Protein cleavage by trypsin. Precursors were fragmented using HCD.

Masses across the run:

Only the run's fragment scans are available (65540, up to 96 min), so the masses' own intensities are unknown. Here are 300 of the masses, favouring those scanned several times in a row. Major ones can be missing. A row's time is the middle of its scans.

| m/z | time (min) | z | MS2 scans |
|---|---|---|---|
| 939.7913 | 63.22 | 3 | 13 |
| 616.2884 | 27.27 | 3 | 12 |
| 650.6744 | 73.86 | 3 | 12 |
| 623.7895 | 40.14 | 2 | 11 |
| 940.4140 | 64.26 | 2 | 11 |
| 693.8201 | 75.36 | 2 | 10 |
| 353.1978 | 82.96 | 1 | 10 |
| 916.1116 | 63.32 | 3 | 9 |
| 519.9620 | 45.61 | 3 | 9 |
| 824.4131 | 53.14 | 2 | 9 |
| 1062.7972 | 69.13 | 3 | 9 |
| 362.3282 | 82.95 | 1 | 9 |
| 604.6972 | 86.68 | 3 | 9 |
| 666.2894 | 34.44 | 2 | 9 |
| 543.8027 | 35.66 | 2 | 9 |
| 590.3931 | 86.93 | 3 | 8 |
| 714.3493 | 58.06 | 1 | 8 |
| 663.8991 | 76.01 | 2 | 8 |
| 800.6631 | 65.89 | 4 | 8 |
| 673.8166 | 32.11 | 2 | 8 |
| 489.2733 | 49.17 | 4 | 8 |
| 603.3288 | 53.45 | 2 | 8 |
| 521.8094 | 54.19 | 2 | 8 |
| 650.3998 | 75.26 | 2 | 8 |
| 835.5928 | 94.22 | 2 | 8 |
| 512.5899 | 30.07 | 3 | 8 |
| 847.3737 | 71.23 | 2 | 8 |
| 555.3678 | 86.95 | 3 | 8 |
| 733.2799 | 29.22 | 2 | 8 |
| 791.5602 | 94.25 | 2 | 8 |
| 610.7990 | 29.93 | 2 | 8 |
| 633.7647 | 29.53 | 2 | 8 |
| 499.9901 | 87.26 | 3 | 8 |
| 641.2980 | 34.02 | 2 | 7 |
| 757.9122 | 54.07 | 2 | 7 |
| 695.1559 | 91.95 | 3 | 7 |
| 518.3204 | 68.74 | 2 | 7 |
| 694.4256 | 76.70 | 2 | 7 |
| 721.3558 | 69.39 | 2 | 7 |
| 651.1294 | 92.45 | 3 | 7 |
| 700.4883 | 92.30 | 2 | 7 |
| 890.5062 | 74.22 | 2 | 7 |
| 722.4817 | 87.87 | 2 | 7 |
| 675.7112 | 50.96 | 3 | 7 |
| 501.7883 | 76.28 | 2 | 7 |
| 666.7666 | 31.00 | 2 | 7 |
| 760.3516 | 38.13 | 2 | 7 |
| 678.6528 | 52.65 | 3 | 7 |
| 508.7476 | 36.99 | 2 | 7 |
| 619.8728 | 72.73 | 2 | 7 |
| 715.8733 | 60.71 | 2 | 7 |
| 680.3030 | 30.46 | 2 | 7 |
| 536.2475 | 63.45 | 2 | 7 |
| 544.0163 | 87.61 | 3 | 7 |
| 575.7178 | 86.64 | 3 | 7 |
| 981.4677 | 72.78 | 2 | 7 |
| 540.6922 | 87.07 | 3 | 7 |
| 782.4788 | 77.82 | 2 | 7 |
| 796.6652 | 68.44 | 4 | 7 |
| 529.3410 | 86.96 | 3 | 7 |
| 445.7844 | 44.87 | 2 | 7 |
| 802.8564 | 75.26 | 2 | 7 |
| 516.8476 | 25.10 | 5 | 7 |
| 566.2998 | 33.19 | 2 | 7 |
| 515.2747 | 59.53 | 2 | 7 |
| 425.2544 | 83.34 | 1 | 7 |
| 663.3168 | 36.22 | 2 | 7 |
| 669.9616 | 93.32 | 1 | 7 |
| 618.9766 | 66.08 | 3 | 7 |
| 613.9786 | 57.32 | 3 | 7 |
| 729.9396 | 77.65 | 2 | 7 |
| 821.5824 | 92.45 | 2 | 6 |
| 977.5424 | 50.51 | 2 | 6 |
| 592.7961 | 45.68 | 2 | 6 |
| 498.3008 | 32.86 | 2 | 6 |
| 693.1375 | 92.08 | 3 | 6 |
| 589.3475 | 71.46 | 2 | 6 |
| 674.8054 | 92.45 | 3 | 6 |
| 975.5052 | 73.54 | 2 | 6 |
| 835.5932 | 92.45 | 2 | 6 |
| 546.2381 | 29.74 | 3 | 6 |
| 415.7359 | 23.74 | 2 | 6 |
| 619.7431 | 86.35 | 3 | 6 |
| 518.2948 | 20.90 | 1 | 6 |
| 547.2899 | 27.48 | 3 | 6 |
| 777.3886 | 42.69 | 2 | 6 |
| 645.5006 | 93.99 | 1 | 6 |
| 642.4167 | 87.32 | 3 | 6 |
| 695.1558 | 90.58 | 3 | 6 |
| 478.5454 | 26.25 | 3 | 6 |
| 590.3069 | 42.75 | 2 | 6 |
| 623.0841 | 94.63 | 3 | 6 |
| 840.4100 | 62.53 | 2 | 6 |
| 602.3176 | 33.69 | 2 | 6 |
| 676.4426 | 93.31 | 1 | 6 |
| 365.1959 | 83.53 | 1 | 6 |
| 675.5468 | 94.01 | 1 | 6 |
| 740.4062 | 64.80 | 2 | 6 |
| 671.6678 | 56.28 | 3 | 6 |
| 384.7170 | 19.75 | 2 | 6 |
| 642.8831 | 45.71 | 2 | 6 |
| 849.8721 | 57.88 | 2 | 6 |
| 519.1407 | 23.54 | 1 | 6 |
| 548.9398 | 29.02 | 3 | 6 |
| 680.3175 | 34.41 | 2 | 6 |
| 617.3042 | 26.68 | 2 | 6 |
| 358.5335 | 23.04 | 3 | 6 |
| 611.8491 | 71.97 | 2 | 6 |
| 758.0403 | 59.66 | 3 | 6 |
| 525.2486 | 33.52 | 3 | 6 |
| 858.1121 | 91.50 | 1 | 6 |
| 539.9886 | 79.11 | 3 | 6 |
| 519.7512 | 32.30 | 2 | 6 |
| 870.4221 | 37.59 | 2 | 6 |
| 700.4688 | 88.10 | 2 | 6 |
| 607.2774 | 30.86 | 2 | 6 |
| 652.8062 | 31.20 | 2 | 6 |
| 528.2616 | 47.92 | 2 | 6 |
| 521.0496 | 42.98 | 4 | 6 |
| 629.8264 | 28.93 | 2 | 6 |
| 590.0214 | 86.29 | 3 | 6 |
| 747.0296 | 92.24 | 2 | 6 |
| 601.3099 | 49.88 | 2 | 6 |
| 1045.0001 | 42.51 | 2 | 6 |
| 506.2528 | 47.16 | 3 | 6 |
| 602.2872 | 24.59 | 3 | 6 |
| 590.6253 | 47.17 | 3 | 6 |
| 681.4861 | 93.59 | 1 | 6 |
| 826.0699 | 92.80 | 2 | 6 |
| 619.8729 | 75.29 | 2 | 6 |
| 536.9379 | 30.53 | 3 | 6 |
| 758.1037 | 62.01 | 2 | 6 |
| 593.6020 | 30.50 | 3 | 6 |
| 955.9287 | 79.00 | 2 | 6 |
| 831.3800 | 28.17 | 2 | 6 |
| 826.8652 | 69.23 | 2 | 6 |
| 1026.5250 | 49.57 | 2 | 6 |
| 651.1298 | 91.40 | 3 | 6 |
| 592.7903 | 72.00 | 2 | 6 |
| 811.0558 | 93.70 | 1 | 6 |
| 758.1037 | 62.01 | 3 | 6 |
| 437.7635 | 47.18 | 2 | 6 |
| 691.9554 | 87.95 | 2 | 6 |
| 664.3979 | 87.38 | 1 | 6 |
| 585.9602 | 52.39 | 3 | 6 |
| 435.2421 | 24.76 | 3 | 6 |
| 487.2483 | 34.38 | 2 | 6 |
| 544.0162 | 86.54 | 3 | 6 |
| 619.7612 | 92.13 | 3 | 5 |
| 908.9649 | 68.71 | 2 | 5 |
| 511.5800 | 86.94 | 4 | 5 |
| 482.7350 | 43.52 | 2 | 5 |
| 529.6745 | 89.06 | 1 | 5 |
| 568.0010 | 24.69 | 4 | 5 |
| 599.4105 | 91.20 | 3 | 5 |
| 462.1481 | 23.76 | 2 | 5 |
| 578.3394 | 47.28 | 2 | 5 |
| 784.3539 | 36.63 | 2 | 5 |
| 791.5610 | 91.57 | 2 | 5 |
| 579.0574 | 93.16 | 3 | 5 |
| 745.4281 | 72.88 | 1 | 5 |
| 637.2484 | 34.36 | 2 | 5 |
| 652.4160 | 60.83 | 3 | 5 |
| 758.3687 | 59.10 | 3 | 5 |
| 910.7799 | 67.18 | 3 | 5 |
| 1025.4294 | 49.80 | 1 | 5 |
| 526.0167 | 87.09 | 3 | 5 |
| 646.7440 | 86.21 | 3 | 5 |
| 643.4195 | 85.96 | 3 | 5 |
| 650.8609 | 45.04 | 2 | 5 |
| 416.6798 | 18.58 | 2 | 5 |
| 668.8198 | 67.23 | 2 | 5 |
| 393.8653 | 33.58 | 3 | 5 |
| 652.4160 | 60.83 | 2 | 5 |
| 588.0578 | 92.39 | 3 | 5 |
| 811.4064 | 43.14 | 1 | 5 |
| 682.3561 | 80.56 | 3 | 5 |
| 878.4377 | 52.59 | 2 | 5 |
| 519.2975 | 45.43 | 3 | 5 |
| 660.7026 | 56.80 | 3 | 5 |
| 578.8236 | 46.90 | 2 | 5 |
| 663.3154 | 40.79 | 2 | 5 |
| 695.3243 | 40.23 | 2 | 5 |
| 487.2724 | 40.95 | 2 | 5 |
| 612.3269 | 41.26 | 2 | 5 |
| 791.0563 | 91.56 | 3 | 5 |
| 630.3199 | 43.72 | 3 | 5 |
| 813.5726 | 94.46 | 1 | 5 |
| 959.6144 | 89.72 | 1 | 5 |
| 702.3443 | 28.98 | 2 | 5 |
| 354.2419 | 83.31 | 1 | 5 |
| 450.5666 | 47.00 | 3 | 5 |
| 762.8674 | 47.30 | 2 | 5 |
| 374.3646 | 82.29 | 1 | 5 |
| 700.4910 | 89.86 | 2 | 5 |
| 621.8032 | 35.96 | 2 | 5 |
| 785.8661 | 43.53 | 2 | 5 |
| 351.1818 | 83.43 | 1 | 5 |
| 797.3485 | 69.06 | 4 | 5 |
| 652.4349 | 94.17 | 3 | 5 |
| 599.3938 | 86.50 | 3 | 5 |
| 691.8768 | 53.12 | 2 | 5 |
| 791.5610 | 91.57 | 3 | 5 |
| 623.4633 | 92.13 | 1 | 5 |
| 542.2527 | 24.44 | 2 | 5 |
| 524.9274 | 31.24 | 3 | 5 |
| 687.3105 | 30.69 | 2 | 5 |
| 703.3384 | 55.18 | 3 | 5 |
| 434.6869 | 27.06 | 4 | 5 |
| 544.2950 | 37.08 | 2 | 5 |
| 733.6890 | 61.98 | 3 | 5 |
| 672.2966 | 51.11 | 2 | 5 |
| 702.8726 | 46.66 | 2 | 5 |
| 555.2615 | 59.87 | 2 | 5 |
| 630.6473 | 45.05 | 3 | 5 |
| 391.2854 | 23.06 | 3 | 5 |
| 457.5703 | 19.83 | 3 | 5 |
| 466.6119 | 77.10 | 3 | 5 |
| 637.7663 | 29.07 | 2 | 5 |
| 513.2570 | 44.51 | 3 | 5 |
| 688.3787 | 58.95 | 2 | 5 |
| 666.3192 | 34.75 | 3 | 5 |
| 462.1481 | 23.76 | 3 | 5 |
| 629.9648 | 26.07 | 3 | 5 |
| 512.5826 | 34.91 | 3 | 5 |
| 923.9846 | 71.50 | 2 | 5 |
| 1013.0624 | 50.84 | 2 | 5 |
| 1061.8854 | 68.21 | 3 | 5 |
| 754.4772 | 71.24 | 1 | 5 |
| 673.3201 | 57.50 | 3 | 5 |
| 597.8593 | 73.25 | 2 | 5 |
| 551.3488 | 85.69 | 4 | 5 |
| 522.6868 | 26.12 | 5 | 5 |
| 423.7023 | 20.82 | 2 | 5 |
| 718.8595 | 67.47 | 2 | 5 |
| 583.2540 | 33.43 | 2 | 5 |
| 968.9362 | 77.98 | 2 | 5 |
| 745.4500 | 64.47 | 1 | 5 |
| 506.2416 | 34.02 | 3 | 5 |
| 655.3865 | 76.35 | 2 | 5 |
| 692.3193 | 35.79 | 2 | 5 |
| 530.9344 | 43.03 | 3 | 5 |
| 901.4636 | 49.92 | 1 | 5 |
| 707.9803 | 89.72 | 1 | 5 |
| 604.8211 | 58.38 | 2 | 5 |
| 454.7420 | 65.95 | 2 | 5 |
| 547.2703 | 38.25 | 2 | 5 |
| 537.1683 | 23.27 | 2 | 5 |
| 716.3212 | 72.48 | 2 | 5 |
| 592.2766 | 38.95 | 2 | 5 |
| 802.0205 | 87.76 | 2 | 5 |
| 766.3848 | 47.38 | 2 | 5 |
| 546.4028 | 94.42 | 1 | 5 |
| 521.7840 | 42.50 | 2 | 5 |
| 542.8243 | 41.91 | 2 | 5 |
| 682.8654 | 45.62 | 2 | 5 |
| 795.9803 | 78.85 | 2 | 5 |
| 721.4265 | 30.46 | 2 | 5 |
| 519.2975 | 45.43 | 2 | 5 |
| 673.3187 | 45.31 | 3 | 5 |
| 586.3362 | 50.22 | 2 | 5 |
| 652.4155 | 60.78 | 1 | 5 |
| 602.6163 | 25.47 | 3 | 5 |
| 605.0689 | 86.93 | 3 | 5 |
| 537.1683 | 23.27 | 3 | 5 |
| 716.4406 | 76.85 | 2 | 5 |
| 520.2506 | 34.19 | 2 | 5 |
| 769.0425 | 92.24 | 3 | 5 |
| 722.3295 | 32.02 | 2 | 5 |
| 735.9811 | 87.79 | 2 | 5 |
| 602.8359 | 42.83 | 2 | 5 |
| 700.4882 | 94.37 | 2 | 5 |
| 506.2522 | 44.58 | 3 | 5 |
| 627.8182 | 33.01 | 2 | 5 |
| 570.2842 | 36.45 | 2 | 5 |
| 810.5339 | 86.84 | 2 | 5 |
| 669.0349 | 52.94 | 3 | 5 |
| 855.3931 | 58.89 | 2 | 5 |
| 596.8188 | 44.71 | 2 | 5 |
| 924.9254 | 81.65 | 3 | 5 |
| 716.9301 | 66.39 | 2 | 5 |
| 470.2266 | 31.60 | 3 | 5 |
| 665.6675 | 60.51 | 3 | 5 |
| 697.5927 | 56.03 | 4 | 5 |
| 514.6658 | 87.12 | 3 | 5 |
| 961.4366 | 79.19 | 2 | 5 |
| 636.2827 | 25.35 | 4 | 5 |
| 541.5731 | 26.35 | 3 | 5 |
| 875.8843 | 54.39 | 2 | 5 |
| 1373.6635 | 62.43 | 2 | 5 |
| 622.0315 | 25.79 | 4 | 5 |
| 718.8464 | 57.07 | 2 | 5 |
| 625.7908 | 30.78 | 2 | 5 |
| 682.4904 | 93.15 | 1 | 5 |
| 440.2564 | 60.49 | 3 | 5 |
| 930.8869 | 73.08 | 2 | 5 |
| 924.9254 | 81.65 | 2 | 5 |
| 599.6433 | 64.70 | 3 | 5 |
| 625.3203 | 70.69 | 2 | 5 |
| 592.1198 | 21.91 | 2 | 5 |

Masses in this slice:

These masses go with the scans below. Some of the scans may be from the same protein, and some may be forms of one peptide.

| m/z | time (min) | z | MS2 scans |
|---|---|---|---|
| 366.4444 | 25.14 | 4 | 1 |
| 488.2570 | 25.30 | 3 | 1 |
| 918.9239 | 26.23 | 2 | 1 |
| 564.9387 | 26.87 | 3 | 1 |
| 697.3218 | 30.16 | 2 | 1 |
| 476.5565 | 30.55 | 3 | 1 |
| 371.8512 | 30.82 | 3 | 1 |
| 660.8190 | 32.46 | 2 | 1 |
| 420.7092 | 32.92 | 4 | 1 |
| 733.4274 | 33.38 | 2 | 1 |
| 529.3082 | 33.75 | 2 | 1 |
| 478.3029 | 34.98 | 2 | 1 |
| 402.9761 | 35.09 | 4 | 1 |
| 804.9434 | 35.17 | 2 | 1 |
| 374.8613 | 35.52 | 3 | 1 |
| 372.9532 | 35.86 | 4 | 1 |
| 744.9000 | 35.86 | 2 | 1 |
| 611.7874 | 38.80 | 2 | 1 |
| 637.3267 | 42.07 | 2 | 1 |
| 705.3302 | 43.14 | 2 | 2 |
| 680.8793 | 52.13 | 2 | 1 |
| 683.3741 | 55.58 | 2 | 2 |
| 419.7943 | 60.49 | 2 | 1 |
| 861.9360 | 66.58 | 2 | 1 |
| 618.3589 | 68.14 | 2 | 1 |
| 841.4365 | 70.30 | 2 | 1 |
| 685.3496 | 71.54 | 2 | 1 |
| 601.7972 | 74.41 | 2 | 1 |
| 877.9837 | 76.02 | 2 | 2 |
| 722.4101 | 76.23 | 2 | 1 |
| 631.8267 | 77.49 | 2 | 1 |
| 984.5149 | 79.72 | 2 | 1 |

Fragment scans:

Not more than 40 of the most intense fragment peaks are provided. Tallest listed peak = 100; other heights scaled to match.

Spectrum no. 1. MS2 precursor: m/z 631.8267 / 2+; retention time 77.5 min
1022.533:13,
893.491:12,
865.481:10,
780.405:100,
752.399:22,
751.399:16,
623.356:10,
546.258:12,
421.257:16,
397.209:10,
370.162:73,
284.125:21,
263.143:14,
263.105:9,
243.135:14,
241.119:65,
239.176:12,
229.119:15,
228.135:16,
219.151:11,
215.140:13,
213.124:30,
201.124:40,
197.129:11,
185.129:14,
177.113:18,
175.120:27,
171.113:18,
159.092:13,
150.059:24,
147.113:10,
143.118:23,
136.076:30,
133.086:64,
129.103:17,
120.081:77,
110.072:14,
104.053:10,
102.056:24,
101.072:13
Best candidate: (+26)-VDELPFDFVR
Match probability: 0.85
Also possible: anything else - 0.15
Identified fragments: 175.120: y(1) +R, 421.257: y(3) +FV, 780.405: y(6) +PFD, 893.491: y(7) +L, 1022.533: y(8) +E, 241.119: b(2) +(+26)-VD, 370.162: b(3) +E, 213.124: a(2), 215.140: int EL-CO, 243.135: int EL, 263.105: int FD, 102.056: imm. E, 120.081: imm. F

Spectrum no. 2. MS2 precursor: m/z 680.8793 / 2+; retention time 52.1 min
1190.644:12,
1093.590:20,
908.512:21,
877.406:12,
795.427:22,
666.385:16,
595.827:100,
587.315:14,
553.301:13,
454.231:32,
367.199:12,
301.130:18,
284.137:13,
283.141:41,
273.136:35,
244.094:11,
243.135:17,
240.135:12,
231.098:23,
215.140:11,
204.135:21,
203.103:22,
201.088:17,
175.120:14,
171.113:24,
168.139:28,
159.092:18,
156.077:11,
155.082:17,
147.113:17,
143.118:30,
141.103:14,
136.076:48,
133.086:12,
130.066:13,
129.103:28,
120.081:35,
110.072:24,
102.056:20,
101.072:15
Best candidate: VAPGQLELVSYGK
Match probability: 0.99
Identified fragments: 147.113: y(1) +K, 204.135: y(2) +G, 367.199: y(3) +Y, 454.231: y(4) +S, 553.301: y(5) +V, 666.385: y(6) +L, 795.427: y(7) +E, 908.512: y(8) +L, 1093.590: y(10) +GQ, 1190.644: y(11) +P, 595.827: y(11)++, 171.113: b(2) +VA, 129.103: y(1)-H2O, 587.315: y(11)-NH3++, 143.118: a(2), 155.082: int PG, 215.140: int LE-CO, 243.135: int LE, 283.141: int PGQ, 101.072: imm. Q, 102.056: imm. E, 136.076: imm. Y

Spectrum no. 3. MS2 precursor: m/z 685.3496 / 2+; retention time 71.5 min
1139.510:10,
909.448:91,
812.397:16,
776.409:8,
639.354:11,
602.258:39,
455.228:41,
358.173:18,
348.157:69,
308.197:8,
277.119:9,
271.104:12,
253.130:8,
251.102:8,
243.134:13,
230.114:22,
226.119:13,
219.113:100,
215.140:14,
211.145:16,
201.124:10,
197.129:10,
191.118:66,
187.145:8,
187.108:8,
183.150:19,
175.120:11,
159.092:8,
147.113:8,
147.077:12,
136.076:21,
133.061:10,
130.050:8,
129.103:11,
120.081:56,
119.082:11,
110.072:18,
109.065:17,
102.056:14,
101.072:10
Best candidate: AFELPPLPYAHD
Match probability: 0.99
Identified fragments: 271.104: y(2) +HD, 602.258: y(5) +PYA, 358.173: y(6)++ +L, 812.397: y(7) +P, 909.448: y(8) +P, 455.228: y(8)++, 219.113: b(2) +AF, 348.157: b(3) +E, 191.118: a(2), 183.150: int LP-CO, 211.145: int LP, 215.140: int EL-CO, 243.134: int EL, 277.119: int FE, 308.197: int LPP, 639.354: int PPLPYA, 102.056: imm. E, 110.072: imm. H, 120.081: imm. F, 136.076: imm. Y

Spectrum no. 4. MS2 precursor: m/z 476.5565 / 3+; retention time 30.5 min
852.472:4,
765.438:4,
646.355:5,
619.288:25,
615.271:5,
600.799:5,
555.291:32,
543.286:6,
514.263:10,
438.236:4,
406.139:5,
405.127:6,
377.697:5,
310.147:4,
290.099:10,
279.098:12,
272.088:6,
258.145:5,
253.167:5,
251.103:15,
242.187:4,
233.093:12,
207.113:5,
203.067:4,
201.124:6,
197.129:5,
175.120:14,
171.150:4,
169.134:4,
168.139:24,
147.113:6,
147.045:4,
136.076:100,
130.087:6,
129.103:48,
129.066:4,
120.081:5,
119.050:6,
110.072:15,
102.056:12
Best candidate: YDSSDLKPEAM(ox)R
Match probability: 0.35
Also possible: anything else - 0.65
Identified fragments: 175.120: y(1) +R, 619.288: y(5), 310.147: y(5)++, 279.098: b(2) +YD, 555.291: y(5)-CH4SO, 251.103: a(2), 272.088: int DSS-H2O, 290.099: int DSS, 405.127: int DSSD, 102.056: imm. E, 136.076: imm. Y

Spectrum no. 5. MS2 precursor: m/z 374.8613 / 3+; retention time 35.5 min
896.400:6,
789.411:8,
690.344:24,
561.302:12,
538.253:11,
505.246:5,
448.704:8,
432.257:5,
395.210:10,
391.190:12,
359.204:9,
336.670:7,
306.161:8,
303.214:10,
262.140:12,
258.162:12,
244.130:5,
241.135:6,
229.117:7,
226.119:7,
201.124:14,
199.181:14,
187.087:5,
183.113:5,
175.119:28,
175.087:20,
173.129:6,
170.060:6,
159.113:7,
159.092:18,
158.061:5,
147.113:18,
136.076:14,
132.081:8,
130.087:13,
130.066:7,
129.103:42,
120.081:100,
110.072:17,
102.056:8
Best candidate: LLDDKFEDK
Match probability: 0.99
Identified fragments: 147.113: y(1) +K, 262.140: y(2) +D, 538.253: y(4) +FE, 896.400: y(7) +DDK, 448.704: y(7)++, 505.246: y(8)++ +L, 129.103: y(1)-H2O, 130.087: y(1)-NH3, 244.130: y(2)-H2O, 187.087: y(3)-H2O++, 199.181: a(2), 102.056: imm. E, 120.081: imm. F

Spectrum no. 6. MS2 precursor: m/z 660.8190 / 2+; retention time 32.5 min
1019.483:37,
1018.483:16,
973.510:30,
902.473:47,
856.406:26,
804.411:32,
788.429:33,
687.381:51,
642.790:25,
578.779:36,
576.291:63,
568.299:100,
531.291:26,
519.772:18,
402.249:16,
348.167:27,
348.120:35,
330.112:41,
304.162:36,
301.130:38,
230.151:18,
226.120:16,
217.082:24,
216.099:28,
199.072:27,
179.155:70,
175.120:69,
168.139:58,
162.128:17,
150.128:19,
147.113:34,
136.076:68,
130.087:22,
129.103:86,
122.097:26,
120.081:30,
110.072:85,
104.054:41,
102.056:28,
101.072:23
Best candidate: ESMANTGVEVQR
Match probability: 0.99
Identified fragments: 175.120: y(1) +R, 402.249: y(3) +VQ, 531.291: y(4) +E, 687.381: y(6) +GV, 788.429: y(7) +T, 902.473: y(8) +N, 973.510: y(9) +A, 217.082: b(2) +ES, 348.120: b(3) +M, 199.072: b(2)-H2O, 330.112: b(3)-H2O, 102.056: a(1), 101.072: imm. Q, 104.054: imm. M

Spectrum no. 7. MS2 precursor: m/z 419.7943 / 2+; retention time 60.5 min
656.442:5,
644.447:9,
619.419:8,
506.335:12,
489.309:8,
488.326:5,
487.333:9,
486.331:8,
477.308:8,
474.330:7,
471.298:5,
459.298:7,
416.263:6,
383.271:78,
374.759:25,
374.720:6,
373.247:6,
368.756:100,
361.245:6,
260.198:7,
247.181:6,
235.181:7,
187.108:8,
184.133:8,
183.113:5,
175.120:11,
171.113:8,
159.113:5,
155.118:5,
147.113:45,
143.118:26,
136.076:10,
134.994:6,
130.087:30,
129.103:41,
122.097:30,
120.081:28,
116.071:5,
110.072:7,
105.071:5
Best candidate: GLLVPVIK
Match probability: 0.90
Identified fragments: 147.113: y(1) +K, 260.198: y(2) +I, 171.113: b(2) +GL, 383.271: b(4) +LV, 129.103: y(1)-H2O, 130.087: y(1)-NH3, 143.118: a(2)

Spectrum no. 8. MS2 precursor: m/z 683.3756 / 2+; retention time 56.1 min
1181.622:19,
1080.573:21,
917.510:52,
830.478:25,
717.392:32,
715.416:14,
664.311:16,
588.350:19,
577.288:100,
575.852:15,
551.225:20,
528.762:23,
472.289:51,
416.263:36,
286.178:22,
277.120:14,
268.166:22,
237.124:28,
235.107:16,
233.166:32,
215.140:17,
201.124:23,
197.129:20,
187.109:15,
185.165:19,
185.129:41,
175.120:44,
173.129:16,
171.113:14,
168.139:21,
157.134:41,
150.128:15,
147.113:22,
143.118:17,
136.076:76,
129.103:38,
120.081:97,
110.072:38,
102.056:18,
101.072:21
Best candidate: ALTYSLETLQAR
Match probability: 0.99
Identified fragments: 175.120: y(1) +R, 588.350: y(5), 717.392: y(6) +E, 830.478: y(7) +L, 917.510: y(8) +S, 1080.573: y(9) +Y, 1181.622: y(10) +T, 185.129: b(2) +AL, 286.178: b(3) +T, 268.166: b(3)-H2O, 157.134: a(2), 101.072: imm. Q, 102.056: imm. E, 136.076: imm. Y

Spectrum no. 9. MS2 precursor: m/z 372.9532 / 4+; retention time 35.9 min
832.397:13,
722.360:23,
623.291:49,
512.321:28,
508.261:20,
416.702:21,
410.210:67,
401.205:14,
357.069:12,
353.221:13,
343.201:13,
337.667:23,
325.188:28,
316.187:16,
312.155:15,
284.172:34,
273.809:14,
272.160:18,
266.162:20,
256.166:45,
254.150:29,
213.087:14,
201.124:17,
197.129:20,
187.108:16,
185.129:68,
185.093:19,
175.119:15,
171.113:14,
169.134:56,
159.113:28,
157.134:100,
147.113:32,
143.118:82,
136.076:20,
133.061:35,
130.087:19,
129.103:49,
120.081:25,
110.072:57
Best candidate: AIALSVDPVDSHHK
Match probability: 0.99
Identified fragments: 147.113: y(1) +K, 284.172: y(2) +H, 508.261: y(4) +SH, 623.291: y(5) +D, 722.360: y(6) +V, 410.210: y(7)++ +P, 273.809: y(7)+++, 312.155: y(8)+++ +D, 185.129: b(2) +AI, 256.166: b(3) +A, 129.103: y(1)-H2O, 130.087: y(1)-NH3, 266.162: y(2)-H2O, 401.205: y(7)-H2O++, 157.134: a(2), 159.113: int SV-CO, 169.134: int PV-CO, 185.093: int DP-CO, 187.108: int SV, 197.129: int PV, 201.124: int LS, 213.087: int DP, 254.150: int ALS-H2O, 272.160: int ALS, 110.072: imm. H

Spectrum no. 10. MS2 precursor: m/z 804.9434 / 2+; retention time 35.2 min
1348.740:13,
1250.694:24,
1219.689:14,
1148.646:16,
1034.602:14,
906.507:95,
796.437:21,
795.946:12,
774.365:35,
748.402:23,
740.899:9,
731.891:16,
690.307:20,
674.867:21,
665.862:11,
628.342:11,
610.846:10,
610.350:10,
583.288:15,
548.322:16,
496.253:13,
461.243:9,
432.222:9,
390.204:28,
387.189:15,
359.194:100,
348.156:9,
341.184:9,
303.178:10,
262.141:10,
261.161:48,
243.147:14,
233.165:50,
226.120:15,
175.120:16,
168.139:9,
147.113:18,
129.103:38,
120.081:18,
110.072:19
Best candidate: IFEANKPLLSHPDK
Match probability: 0.99
Identified fragments: 147.113: y(1) +K, 262.141: y(2) +D, 359.194: y(3) +P, 496.253: y(4) +H, 583.288: y(5) +S, 906.507: y(8) +PLL, 1034.602: y(9) +K, 1148.646: y(10) +N, 1219.689: y(11) +A, 610.350: y(11)++, 674.867: y(12)++ +E, 748.402: y(13)++ +F, 261.161: b(2) +IF, 390.204: b(3) +E, 461.243: b(4) +A, 1250.694: b(11), 731.891: b(13)++ +PD, 129.103: y(1)-H2O, 341.184: y(3)-H2O, 243.147: b(2)-H2O, 665.862: b(12)-NH3++, 233.165: a(2), 795.946: prec-H2O++, 796.437: prec-NH3++, 348.156: int FEA, 548.322: int PLLSH, 110.072: imm. H, 120.081: imm. F, 610.846: y(11)++ iso1

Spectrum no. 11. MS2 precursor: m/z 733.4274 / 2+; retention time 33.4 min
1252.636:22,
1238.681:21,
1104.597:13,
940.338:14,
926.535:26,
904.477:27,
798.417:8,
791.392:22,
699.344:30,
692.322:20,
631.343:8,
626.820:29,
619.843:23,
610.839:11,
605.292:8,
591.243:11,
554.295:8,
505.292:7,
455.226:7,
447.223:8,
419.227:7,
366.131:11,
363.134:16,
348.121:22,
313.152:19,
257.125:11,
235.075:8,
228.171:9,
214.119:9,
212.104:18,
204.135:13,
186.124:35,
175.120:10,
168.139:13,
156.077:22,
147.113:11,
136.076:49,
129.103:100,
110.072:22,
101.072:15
Best candidate: VKPNTPVVAIGADGK
Match probability: 0.90
Identified fragments: 147.113: y(1) +K, 204.135: y(2) +G, 447.223: y(5) +GAD, 631.343: y(7) +AI, 926.535: y(10) +PVV, 1238.681: y(13) +PNT, 619.843: y(13)++, 228.171: b(2) +VK, 129.103: y(1)-H2O, 186.124: y(2)-H2O, 505.292: y(11)-H2O++, 610.839: y(13)-H2O++

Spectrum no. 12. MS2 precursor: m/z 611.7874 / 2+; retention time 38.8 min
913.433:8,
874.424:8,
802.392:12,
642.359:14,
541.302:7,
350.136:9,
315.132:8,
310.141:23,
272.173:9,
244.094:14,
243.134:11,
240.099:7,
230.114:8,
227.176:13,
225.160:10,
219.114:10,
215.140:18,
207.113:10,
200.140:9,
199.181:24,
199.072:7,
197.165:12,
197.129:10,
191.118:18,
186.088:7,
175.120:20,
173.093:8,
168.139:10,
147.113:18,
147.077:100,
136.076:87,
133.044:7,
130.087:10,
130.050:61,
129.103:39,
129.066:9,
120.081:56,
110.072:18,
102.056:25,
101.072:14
Best candidate: FSDAC(cam)GAEIPR
Match probability: 0.90
Identified fragments: 175.120: y(1) +R, 272.173: y(2) +P, 642.359: y(6), 802.392: y(7) +C(cam), 350.136: b(3) +FSD, 207.113: a(2), 102.056: imm. E, 120.081: imm. F, 133.044: imm. C(cam)

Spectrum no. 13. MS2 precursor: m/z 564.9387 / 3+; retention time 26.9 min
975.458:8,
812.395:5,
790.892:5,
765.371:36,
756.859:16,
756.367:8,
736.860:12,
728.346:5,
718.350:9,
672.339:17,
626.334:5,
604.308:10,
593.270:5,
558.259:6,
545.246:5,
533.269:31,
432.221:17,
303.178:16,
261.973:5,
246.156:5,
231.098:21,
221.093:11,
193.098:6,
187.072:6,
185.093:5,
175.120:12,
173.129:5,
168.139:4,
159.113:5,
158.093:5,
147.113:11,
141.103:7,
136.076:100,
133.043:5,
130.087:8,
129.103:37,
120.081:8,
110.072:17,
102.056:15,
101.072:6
Best candidate: YGESRPVADNATEAGR
Match probability: 0.99
Identified fragments: 175.120: y(1) +R, 303.178: y(3) +AG, 432.221: y(4) +E, 533.269: y(5) +T, 604.308: y(6) +A, 718.350: y(7) +N, 672.339: y(13)++, 736.860: y(14)++ +E, 765.371: y(15)++ +G, 221.093: b(2) +YG, 593.270: b(5) +ESR, 975.458: b(9), 158.093: y(1)-NH3, 728.346: y(14)-NH3++, 756.367: y(15)-H2O++, 756.859: y(15)-NH3++, 193.098: a(2), 187.072: int GE, 231.098: int TE, 102.056: imm. E, 136.076: imm. Y

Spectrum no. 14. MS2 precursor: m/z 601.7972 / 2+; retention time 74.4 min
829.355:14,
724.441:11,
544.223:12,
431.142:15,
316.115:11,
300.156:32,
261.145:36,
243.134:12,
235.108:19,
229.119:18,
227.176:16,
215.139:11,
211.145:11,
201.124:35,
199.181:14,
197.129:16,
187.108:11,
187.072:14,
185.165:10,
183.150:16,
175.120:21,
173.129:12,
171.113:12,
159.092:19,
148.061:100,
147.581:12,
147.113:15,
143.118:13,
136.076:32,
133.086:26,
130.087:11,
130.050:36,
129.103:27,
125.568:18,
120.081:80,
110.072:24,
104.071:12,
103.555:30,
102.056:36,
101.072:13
Best candidate: ADLVDDAELLE
Match probability: 0.99
Identified fragments: 148.061: y(1) +E, 261.145: y(2) +L, 187.072: b(2) +AD, 300.156: b(3) +L, 829.355: b(8), 130.050: y(1)-H2O, 243.134: y(2)-H2O, 316.115: int DAE, 431.142: int DDAE, 102.056: imm. E

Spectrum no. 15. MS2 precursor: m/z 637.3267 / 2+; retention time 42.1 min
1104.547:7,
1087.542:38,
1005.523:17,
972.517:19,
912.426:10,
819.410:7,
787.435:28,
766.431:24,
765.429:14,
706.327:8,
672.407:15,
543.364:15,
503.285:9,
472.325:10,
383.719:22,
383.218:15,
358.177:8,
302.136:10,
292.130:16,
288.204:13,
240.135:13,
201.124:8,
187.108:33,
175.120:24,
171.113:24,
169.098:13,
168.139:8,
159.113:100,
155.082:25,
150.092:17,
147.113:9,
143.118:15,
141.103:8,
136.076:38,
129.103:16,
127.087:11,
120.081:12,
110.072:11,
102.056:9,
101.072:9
Best candidate: SVDGQDEAAILR
Match probability: 0.99
Identified fragments: 175.120: y(1) +R, 288.204: y(2) +L, 472.325: y(4) +AI, 543.364: y(5) +A, 672.407: y(6) +E, 787.435: y(7) +D, 972.517: y(9) +GQ, 1087.542: y(10) +D, 187.108: b(2) +SV, 302.136: b(3) +D, 169.098: b(2)-H2O, 159.113: a(2), 101.072: imm. Q, 102.056: imm. E

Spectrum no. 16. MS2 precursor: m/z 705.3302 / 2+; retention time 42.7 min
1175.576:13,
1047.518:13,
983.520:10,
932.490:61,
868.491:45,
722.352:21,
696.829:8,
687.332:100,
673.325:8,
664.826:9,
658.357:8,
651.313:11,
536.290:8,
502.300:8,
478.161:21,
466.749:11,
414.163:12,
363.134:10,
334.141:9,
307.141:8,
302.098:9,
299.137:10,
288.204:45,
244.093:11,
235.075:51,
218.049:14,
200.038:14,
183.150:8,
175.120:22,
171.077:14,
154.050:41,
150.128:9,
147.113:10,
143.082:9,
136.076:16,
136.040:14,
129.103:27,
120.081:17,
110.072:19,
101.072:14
Best candidate: SM(ox)QDPLADM(ox)LTR
Match probability: 0.99
Identified fragments: 175.120: y(1) +R, 536.290: y(4) +M(ox)LT, 651.313: y(5) +D, 722.352: y(6) +A, 932.490: y(8) +PL, 466.749: y(8)++, 1047.518: y(9) +D, 1175.576: y(10) +Q, 235.075: b(2) +SM(ox), 363.134: b(3) +Q, 478.161: b(4) +D, 658.357: y(6)-CH4SO, 868.491: y(8)-CH4SO, 983.520: y(9)-CH4SO, 171.077: b(2)-CH4SO, 299.137: b(3)-CH4SO, 414.163: b(4)-CH4SO, 673.325: prec-CH4SO++, 101.072: imm. Q

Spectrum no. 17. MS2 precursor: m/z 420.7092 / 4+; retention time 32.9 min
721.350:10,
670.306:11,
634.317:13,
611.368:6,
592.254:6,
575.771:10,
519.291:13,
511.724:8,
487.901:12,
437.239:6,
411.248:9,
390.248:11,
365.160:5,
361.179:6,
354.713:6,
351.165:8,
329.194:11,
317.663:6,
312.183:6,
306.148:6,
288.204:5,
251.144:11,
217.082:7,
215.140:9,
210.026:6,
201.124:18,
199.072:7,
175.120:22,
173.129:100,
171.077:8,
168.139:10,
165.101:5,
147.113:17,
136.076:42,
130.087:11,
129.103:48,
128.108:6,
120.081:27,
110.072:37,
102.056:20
Best candidate: SLESLKDDASDESRK
Match probability: 0.99
Identified fragments: 147.113: y(1) +K, 390.248: y(3) +SR, 519.291: y(4) +E, 634.317: y(5) +D, 317.663: y(5)++, 721.350: y(6) +S, 361.179: y(6)++, 511.724: y(9)++ +DDA, 575.771: y(10)++ +K, 201.124: b(2) +SL, 129.103: y(1)-H2O, 130.087: y(1)-NH3, 251.144: y(4)-H2O++, 173.129: a(2), 102.056: imm. E

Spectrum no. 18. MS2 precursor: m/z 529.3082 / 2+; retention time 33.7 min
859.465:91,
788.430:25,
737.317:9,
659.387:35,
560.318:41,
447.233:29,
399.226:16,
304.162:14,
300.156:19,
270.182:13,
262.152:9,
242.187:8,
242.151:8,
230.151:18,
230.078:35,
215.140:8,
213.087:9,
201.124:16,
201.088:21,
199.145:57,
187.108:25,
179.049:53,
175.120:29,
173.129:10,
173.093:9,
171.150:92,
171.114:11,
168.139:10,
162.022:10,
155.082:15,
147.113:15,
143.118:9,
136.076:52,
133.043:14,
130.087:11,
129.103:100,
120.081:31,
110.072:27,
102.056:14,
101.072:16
Best candidate: VVAEVISQGR
Match probability: 0.99
Identified fragments: 175.120: y(1) +R, 447.233: y(4) +SQG, 560.318: y(5) +I, 659.387: y(6) +V, 788.430: y(7) +E, 859.465: y(8) +A, 199.145: b(2) +VV, 270.182: b(3) +A, 399.226: b(4) +E, 171.150: a(2), 242.187: a(3), 143.118: int VA-CO, 171.114: int VA, 173.093: int AE-CO, 173.129: int IS-CO, 201.088: int AE, 201.124: int IS, 300.156: int VAE, 101.072: imm. Q, 102.056: imm. E

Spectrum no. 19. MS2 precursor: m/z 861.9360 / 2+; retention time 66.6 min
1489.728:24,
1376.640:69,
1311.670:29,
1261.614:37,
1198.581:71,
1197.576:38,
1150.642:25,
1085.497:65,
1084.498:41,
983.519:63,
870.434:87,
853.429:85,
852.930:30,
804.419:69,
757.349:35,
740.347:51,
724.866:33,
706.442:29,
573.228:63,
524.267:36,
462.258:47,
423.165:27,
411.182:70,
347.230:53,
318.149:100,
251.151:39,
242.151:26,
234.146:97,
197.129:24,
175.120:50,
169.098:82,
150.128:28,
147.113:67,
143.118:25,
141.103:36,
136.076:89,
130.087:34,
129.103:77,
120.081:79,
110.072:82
Best candidate: not identified

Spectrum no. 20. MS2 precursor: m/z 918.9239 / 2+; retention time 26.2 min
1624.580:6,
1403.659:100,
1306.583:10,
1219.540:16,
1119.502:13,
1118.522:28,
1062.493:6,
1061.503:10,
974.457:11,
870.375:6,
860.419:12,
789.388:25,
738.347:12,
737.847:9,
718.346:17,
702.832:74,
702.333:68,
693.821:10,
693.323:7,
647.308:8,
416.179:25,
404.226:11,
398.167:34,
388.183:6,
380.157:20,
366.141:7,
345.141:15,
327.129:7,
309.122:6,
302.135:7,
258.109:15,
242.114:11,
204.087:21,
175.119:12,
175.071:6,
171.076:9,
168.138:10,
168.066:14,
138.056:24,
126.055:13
Best candidate: SSTSAPSTGSNAAANEASAR
Match probability: 0.99
Identified fragments: 175.119: y(1) +R, 404.226: y(4) +ASA, 647.308: y(6) +NE, 718.346: y(7) +A, 789.388: y(8) +A, 860.419: y(9) +A, 974.457: y(10) +N, 1061.503: y(11) +S, 1118.522: y(12) +G, 1306.583: y(14) +ST, 1403.659: y(15) +P, 702.333: y(15)++, 737.847: y(16)++ +A, 175.071: b(2) +SS, 1119.502: b(13), 693.323: y(15)-H2O++, 693.821: y(15)-NH3++, 258.109: b(3)-H2O, 345.141: b(4)-H2O, 416.179: b(5)-H2O, 702.832: y(15)++ iso1, 738.347: y(16)++ iso1

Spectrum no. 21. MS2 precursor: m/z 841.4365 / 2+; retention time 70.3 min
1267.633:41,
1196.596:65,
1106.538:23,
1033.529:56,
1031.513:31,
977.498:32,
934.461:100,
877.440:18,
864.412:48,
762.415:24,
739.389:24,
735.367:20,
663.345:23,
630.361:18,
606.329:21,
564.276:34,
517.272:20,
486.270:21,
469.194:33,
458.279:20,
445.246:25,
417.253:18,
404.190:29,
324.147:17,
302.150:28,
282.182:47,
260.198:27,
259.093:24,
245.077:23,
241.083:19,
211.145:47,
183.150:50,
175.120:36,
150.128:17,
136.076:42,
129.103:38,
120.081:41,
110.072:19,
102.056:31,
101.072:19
Best candidate: GFPIAYVGDVVGTGSSR
Match probability: 0.99
Identified fragments: 175.120: y(1) +R, 564.276: y(6), 663.345: y(7) +V, 762.415: y(8) +V, 877.440: y(9) +D, 934.461: y(10) +G, 1033.529: y(11) +V, 517.272: y(11)++, 1196.596: y(12) +Y, 1267.633: y(13) +A, 739.389: y(15)++ +PI, 302.150: b(3) +GFP, 486.270: b(5) +IA, 458.279: a(5), 183.150: int PI-CO, 211.145: int PI, 282.182: int PIA, 445.246: int PIAY, 120.081: imm. F, 136.076: imm. Y

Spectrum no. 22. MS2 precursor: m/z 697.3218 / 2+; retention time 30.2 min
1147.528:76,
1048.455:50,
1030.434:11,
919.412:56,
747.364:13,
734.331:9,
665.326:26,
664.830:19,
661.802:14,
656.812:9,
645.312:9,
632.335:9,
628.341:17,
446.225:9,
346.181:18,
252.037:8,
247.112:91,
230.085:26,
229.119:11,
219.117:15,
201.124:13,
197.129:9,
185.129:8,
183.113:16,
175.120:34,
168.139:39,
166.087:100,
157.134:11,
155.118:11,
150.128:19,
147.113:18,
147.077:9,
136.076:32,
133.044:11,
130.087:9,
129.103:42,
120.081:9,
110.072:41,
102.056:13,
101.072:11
Best candidate: VM(ox)VEGDDETQVR
Match probability: 0.99
Identified fragments: 175.120: y(1) +R, 632.335: y(5), 747.364: y(6) +D, 919.412: y(8) +GD, 1048.455: y(9) +E, 1147.528: y(10) +V, 247.112: b(2) +VM(ox), 346.181: b(3) +V, 183.113: b(2)-CH4SO, 219.117: a(2), 101.072: imm. Q, 102.056: imm. E

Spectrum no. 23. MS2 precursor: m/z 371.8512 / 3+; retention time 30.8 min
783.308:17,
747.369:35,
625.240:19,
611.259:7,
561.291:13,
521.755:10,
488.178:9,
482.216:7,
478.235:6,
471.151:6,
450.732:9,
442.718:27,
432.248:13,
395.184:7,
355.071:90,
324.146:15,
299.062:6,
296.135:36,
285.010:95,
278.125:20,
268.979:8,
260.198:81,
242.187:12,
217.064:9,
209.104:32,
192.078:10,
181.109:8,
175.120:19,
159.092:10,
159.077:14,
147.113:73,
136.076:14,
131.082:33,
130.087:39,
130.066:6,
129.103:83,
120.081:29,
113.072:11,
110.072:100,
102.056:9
Best candidate: ASAHWEGDLK
Match probability: 0.99
Identified fragments: 147.113: y(1) +K, 260.198: y(2) +L, 432.248: y(4) +GD, 561.291: y(5) +E, 747.369: y(6) +W, 442.718: y(7)++ +H, 478.235: y(8)++ +A, 521.755: y(9)++ +S, 159.077: b(2) +AS, 129.103: y(1)-H2O, 130.087: y(1)-NH3, 242.187: y(2)-H2O, 131.082: a(2), 181.109: int AH-CO, 209.104: int AH, 278.125: int SAH-H2O, 296.135: int SAH, 324.146: int HW, 395.184: int AHW, 482.216: int SAHW, 488.178: int WEGD, 102.056: imm. E, 110.072: imm. H, 159.092: imm. W

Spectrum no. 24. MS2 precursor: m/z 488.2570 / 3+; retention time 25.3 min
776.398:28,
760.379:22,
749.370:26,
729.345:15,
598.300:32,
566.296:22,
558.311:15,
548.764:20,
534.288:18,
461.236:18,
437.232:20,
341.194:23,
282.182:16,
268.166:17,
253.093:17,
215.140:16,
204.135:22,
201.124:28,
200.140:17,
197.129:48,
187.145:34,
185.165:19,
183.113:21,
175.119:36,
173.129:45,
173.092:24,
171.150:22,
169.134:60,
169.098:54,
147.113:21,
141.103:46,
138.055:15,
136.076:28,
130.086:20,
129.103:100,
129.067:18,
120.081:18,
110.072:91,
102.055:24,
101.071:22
Best candidate: APVVTVM(ox)GHVDHGK
Match probability: 0.99
Identified fragments: 147.113: y(1) +K, 204.135: y(2) +G, 341.194: y(3) +H, 749.370: y(7), 548.764: y(10)++ +TVM(ox), 598.300: y(11)++ +V, 169.098: b(2) +AP, 268.166: b(3) +V, 129.103: y(1)-H2O, 130.086: y(1)-NH3, 141.103: a(2), 110.072: imm. H

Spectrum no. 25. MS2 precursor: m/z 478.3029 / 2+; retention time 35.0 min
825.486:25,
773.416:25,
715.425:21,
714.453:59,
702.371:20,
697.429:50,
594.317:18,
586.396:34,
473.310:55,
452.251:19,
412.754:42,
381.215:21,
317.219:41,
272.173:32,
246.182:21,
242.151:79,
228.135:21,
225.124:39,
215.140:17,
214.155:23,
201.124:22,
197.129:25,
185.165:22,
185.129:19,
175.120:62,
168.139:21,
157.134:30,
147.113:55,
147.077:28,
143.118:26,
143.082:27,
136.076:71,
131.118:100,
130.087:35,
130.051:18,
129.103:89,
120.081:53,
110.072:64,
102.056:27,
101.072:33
Best candidate: LQQIGVAVK
Match probability: 0.99
Identified fragments: 147.113: y(1) +K, 246.182: y(2) +V, 317.219: y(3) +A, 473.310: y(5) +GV, 586.396: y(6) +I, 714.453: y(7) +Q, 242.151: b(2) +LQ, 129.103: y(1)-H2O, 130.087: y(1)-NH3, 697.429: y(7)-NH3, 825.486: y(8)-NH3, 225.124: b(2)-NH3, 214.155: a(2), 228.135: int GVA, 101.072: imm. Q

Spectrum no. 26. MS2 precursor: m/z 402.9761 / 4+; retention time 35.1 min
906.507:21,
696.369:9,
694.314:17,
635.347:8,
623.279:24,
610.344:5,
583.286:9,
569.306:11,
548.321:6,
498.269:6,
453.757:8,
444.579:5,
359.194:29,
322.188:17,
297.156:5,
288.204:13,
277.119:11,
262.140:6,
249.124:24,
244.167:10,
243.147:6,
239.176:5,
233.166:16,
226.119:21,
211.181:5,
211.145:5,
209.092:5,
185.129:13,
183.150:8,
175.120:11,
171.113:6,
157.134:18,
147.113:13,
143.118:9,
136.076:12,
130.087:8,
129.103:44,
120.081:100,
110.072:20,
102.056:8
The same neutral mass as scan 10, at another charge and at about the same time. Shared peaks include that scan's y(1), y(2), y(3), y(5), y(8) and y(11)++.
Best candidate: IFEANKPLLSHPDK
Match probability: 0.99
Identified fragments: 147.113: y(1) +K, 262.140: y(2) +D, 359.194: y(3) +P, 583.286: y(5) +SH, 696.369: y(6) +L, 906.507: y(8) +PL, 453.757: y(8)++, 610.344: y(11)++ +ANK, 129.103: y(1)-H2O, 130.087: y(1)-NH3, 243.147: b(2)-H2O, 233.166: a(2), 183.150: int PL-CO, 211.145: int PL, 249.124: int FE-CO, 277.119: int FE, 548.321: int PLLSH, 102.056: imm. E, 110.072: imm. H, 120.081: imm. F

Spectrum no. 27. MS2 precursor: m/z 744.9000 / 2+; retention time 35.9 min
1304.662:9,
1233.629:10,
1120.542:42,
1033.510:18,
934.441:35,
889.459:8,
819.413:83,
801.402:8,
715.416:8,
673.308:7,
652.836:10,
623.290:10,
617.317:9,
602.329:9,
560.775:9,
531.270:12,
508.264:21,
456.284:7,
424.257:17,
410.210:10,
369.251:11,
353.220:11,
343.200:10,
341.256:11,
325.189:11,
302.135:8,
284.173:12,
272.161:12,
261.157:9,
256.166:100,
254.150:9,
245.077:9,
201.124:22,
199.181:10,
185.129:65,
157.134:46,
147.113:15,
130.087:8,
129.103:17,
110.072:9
The same neutral mass as scan 9, at another charge and at about the same time. The peaks in common include scan 9's b(2), b(3), y(1), y(2), y(4), y(5) and y(7)++.
Best candidate: AIALSVDPVDSHHK
Match probability: 0.99
Identified fragments: 147.113: y(1) +K, 284.173: y(2) +H, 508.264: y(4) +SH, 623.290: y(5) +D, 819.413: y(7) +PV, 410.210: y(7)++, 934.441: y(8) +D, 1033.510: y(9) +V, 1120.542: y(10) +S, 560.775: y(10)++, 1233.629: y(11) +L, 617.317: y(11)++, 1304.662: y(12) +A, 652.836: y(12)++, 185.129: b(2) +AI, 256.166: b(3) +A, 369.251: b(4) +L, 456.284: b(5) +S, 129.103: y(1)-H2O, 130.087: y(1)-NH3, 801.402: y(7)-H2O, 157.134: a(2), 341.256: a(4), 201.124: int LS, 254.150: int ALS-H2O, 272.161: int ALS, 302.135: int SVD, 673.308: int PVDSHH, 110.072: imm. H

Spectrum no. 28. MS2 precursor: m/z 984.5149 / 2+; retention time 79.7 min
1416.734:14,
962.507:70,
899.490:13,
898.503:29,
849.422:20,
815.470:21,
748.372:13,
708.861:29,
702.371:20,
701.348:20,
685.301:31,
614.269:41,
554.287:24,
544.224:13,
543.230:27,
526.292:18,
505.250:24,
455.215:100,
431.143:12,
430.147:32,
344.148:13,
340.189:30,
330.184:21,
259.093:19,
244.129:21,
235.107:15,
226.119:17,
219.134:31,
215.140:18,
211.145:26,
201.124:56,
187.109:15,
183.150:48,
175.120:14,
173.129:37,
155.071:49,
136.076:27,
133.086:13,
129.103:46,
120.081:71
Best candidate: LTDKPFLM(ox)PIEDVFSIS
Match probability: 0.90
Identified fragments: 219.134: y(2) +IS, 215.140: b(2) +LT, 815.470: b(7), 962.507: b(8) +M(ox), 708.861: b(12)++, 201.124: y(2)-H2O, 898.503: b(8)-CH4SO, 340.189: int PIE, 344.148: int EDV, 455.215: int PIED, 505.250: int PFLM(ox), 554.287: int PIEDV, 120.081: imm. F

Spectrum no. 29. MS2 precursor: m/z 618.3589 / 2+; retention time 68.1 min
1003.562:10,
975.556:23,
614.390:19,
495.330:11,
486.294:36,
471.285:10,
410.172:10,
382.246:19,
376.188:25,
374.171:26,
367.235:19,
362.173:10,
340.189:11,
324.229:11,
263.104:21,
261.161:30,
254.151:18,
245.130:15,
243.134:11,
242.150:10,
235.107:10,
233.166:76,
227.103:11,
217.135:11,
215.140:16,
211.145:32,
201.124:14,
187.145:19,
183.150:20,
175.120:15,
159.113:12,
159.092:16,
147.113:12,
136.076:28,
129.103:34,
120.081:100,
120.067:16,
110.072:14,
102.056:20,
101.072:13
Best candidate: LTGTIKVFDGGK
Match probability: 0.99
Identified fragments: 147.113: y(1) +K, 261.161: y(3) +GG, 376.188: y(4) +D, 215.140: b(2) +LT, 486.294: b(5) +GTI, 614.390: b(6) +K, 975.556: b(9) +VFD, 129.103: y(1)-H2O, 1003.562: y(10)-H2O, 254.151: b(3)-H2O, 187.145: a(2), 362.173: int VFD, 120.081: imm. F

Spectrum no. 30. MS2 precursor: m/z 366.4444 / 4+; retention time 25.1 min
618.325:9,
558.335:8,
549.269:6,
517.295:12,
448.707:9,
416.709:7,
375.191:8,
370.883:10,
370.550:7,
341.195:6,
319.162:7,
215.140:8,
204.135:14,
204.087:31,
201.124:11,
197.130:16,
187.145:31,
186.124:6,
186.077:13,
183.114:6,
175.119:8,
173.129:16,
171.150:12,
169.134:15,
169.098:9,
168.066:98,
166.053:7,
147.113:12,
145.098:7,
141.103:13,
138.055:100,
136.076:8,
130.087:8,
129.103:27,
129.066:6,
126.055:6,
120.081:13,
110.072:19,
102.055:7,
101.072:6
The same neutral mass as scan 24, at another charge and at about the same time. Shared peaks include that scan's b(2), y(1), y(2) and y(3).
Best candidate: APVVTVM(ox)GHVDHGK
Match probability: 0.90
Identified fragments: 147.113: y(1) +K, 204.135: y(2) +G, 341.195: y(3) +H, 375.191: y(7)++, 448.707: y(8)++ +M(ox), 169.098: b(2) +AP, 129.103: y(1)-H2O, 130.087: y(1)-NH3, 186.124: y(2)-H2O, 416.709: y(8)-CH4SO++, 141.103: a(2), 110.072: imm. H

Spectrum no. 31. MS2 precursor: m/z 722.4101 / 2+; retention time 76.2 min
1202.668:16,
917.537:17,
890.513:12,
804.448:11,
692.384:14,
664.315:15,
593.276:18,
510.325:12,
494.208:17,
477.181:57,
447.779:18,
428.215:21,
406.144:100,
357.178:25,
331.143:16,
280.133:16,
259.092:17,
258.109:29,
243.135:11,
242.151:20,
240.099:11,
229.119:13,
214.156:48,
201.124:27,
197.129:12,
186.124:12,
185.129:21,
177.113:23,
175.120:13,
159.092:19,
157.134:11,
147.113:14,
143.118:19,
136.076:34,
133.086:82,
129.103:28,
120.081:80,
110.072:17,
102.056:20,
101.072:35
Best candidate: (cam)-ALDAVIESVTGALK
Match probability: 0.35
Also possible: anything else - 0.65
Identified fragments: 147.113: y(1) +K, 804.448: y(8), 917.537: y(9) +I, 1202.668: y(12) +DAV, 242.151: b(2) +(cam)-AL, 357.178: b(3) +D, 428.215: b(4) +A, 129.103: y(1)-H2O, 101.072: a(1), 214.156: a(2), 102.056: imm. E

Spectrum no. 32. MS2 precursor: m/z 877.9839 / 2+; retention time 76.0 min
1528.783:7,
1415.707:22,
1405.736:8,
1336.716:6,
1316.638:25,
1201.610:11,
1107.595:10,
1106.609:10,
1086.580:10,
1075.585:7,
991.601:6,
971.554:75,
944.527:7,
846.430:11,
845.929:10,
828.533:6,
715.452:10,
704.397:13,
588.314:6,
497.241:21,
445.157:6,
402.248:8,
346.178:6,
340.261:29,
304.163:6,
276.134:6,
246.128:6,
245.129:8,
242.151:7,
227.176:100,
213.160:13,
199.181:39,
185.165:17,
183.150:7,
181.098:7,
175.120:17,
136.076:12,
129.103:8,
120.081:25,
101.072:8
Best candidate: ILIVDDDPGLSSLLER
Match probability: 0.99
Identified fragments: 175.120: y(1) +R, 304.163: y(2) +E, 704.397: y(6), 971.554: y(9) +PGL, 1086.580: y(10) +D, 1201.610: y(11) +D, 1316.638: y(12) +D, 1415.707: y(13) +V, 1528.783: y(14) +I, 227.176: b(2) +IL, 340.261: b(3) +I, 199.181: a(2), 185.165: int IV-CO, 213.160: int IV, 445.157: int VDDD

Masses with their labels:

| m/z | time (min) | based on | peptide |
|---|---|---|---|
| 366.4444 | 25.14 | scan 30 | APVVTVM(ox)GHVDHGK |
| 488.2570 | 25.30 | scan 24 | APVVTVM(ox)GHVDHGK |
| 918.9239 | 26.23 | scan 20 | SSTSAPSTGSNAAANEASAR |
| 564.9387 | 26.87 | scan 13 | YGESRPVADNATEAGR |
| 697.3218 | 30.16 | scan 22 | VM(ox)VEGDDETQVR |
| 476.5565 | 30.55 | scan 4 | YDSSDLKPEAM(ox)R (only a guess) |
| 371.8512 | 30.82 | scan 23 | ASAHWEGDLK |
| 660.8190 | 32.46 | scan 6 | ESMANTGVEVQR |
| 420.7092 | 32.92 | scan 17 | SLESLKDDASDESRK |
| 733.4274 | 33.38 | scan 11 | VKPNTPVVAIGADGK |
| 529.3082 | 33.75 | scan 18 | VVAEVISQGR |
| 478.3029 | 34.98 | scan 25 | LQQIGVAVK |
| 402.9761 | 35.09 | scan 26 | IFEANKPLLSHPDK |
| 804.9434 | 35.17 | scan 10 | IFEANKPLLSHPDK |
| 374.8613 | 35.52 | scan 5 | LLDDKFEDK |
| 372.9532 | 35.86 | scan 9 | AIALSVDPVDSHHK |
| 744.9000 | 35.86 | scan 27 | AIALSVDPVDSHHK |
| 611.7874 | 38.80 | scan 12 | FSDAC(cam)GAEIPR |
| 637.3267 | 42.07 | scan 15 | SVDGQDEAAILR |
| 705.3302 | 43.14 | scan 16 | SM(ox)QDPLADM(ox)LTR |
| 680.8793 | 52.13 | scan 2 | VAPGQLELVSYGK |
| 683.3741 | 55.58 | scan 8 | ALTYSLETLQAR |
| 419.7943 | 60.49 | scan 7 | GLLVPVIK |
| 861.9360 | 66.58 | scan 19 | not assigned |
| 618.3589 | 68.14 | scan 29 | LTGTIKVFDGGK |
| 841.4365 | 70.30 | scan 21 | GFPIAYVGDVVGTGSSR |
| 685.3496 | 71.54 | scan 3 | AFELPPLPYAHD |
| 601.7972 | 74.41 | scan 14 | ADLVDDAELLE |
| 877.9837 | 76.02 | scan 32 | ILIVDDDPGLSSLLER |
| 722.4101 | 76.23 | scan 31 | (cam)-ALDAVIESVTGALK (only a guess) |
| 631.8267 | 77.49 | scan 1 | (+26)-VDELPFDFVR |
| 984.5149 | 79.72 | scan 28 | LTDKPFLM(ox)PIEDVFSIS |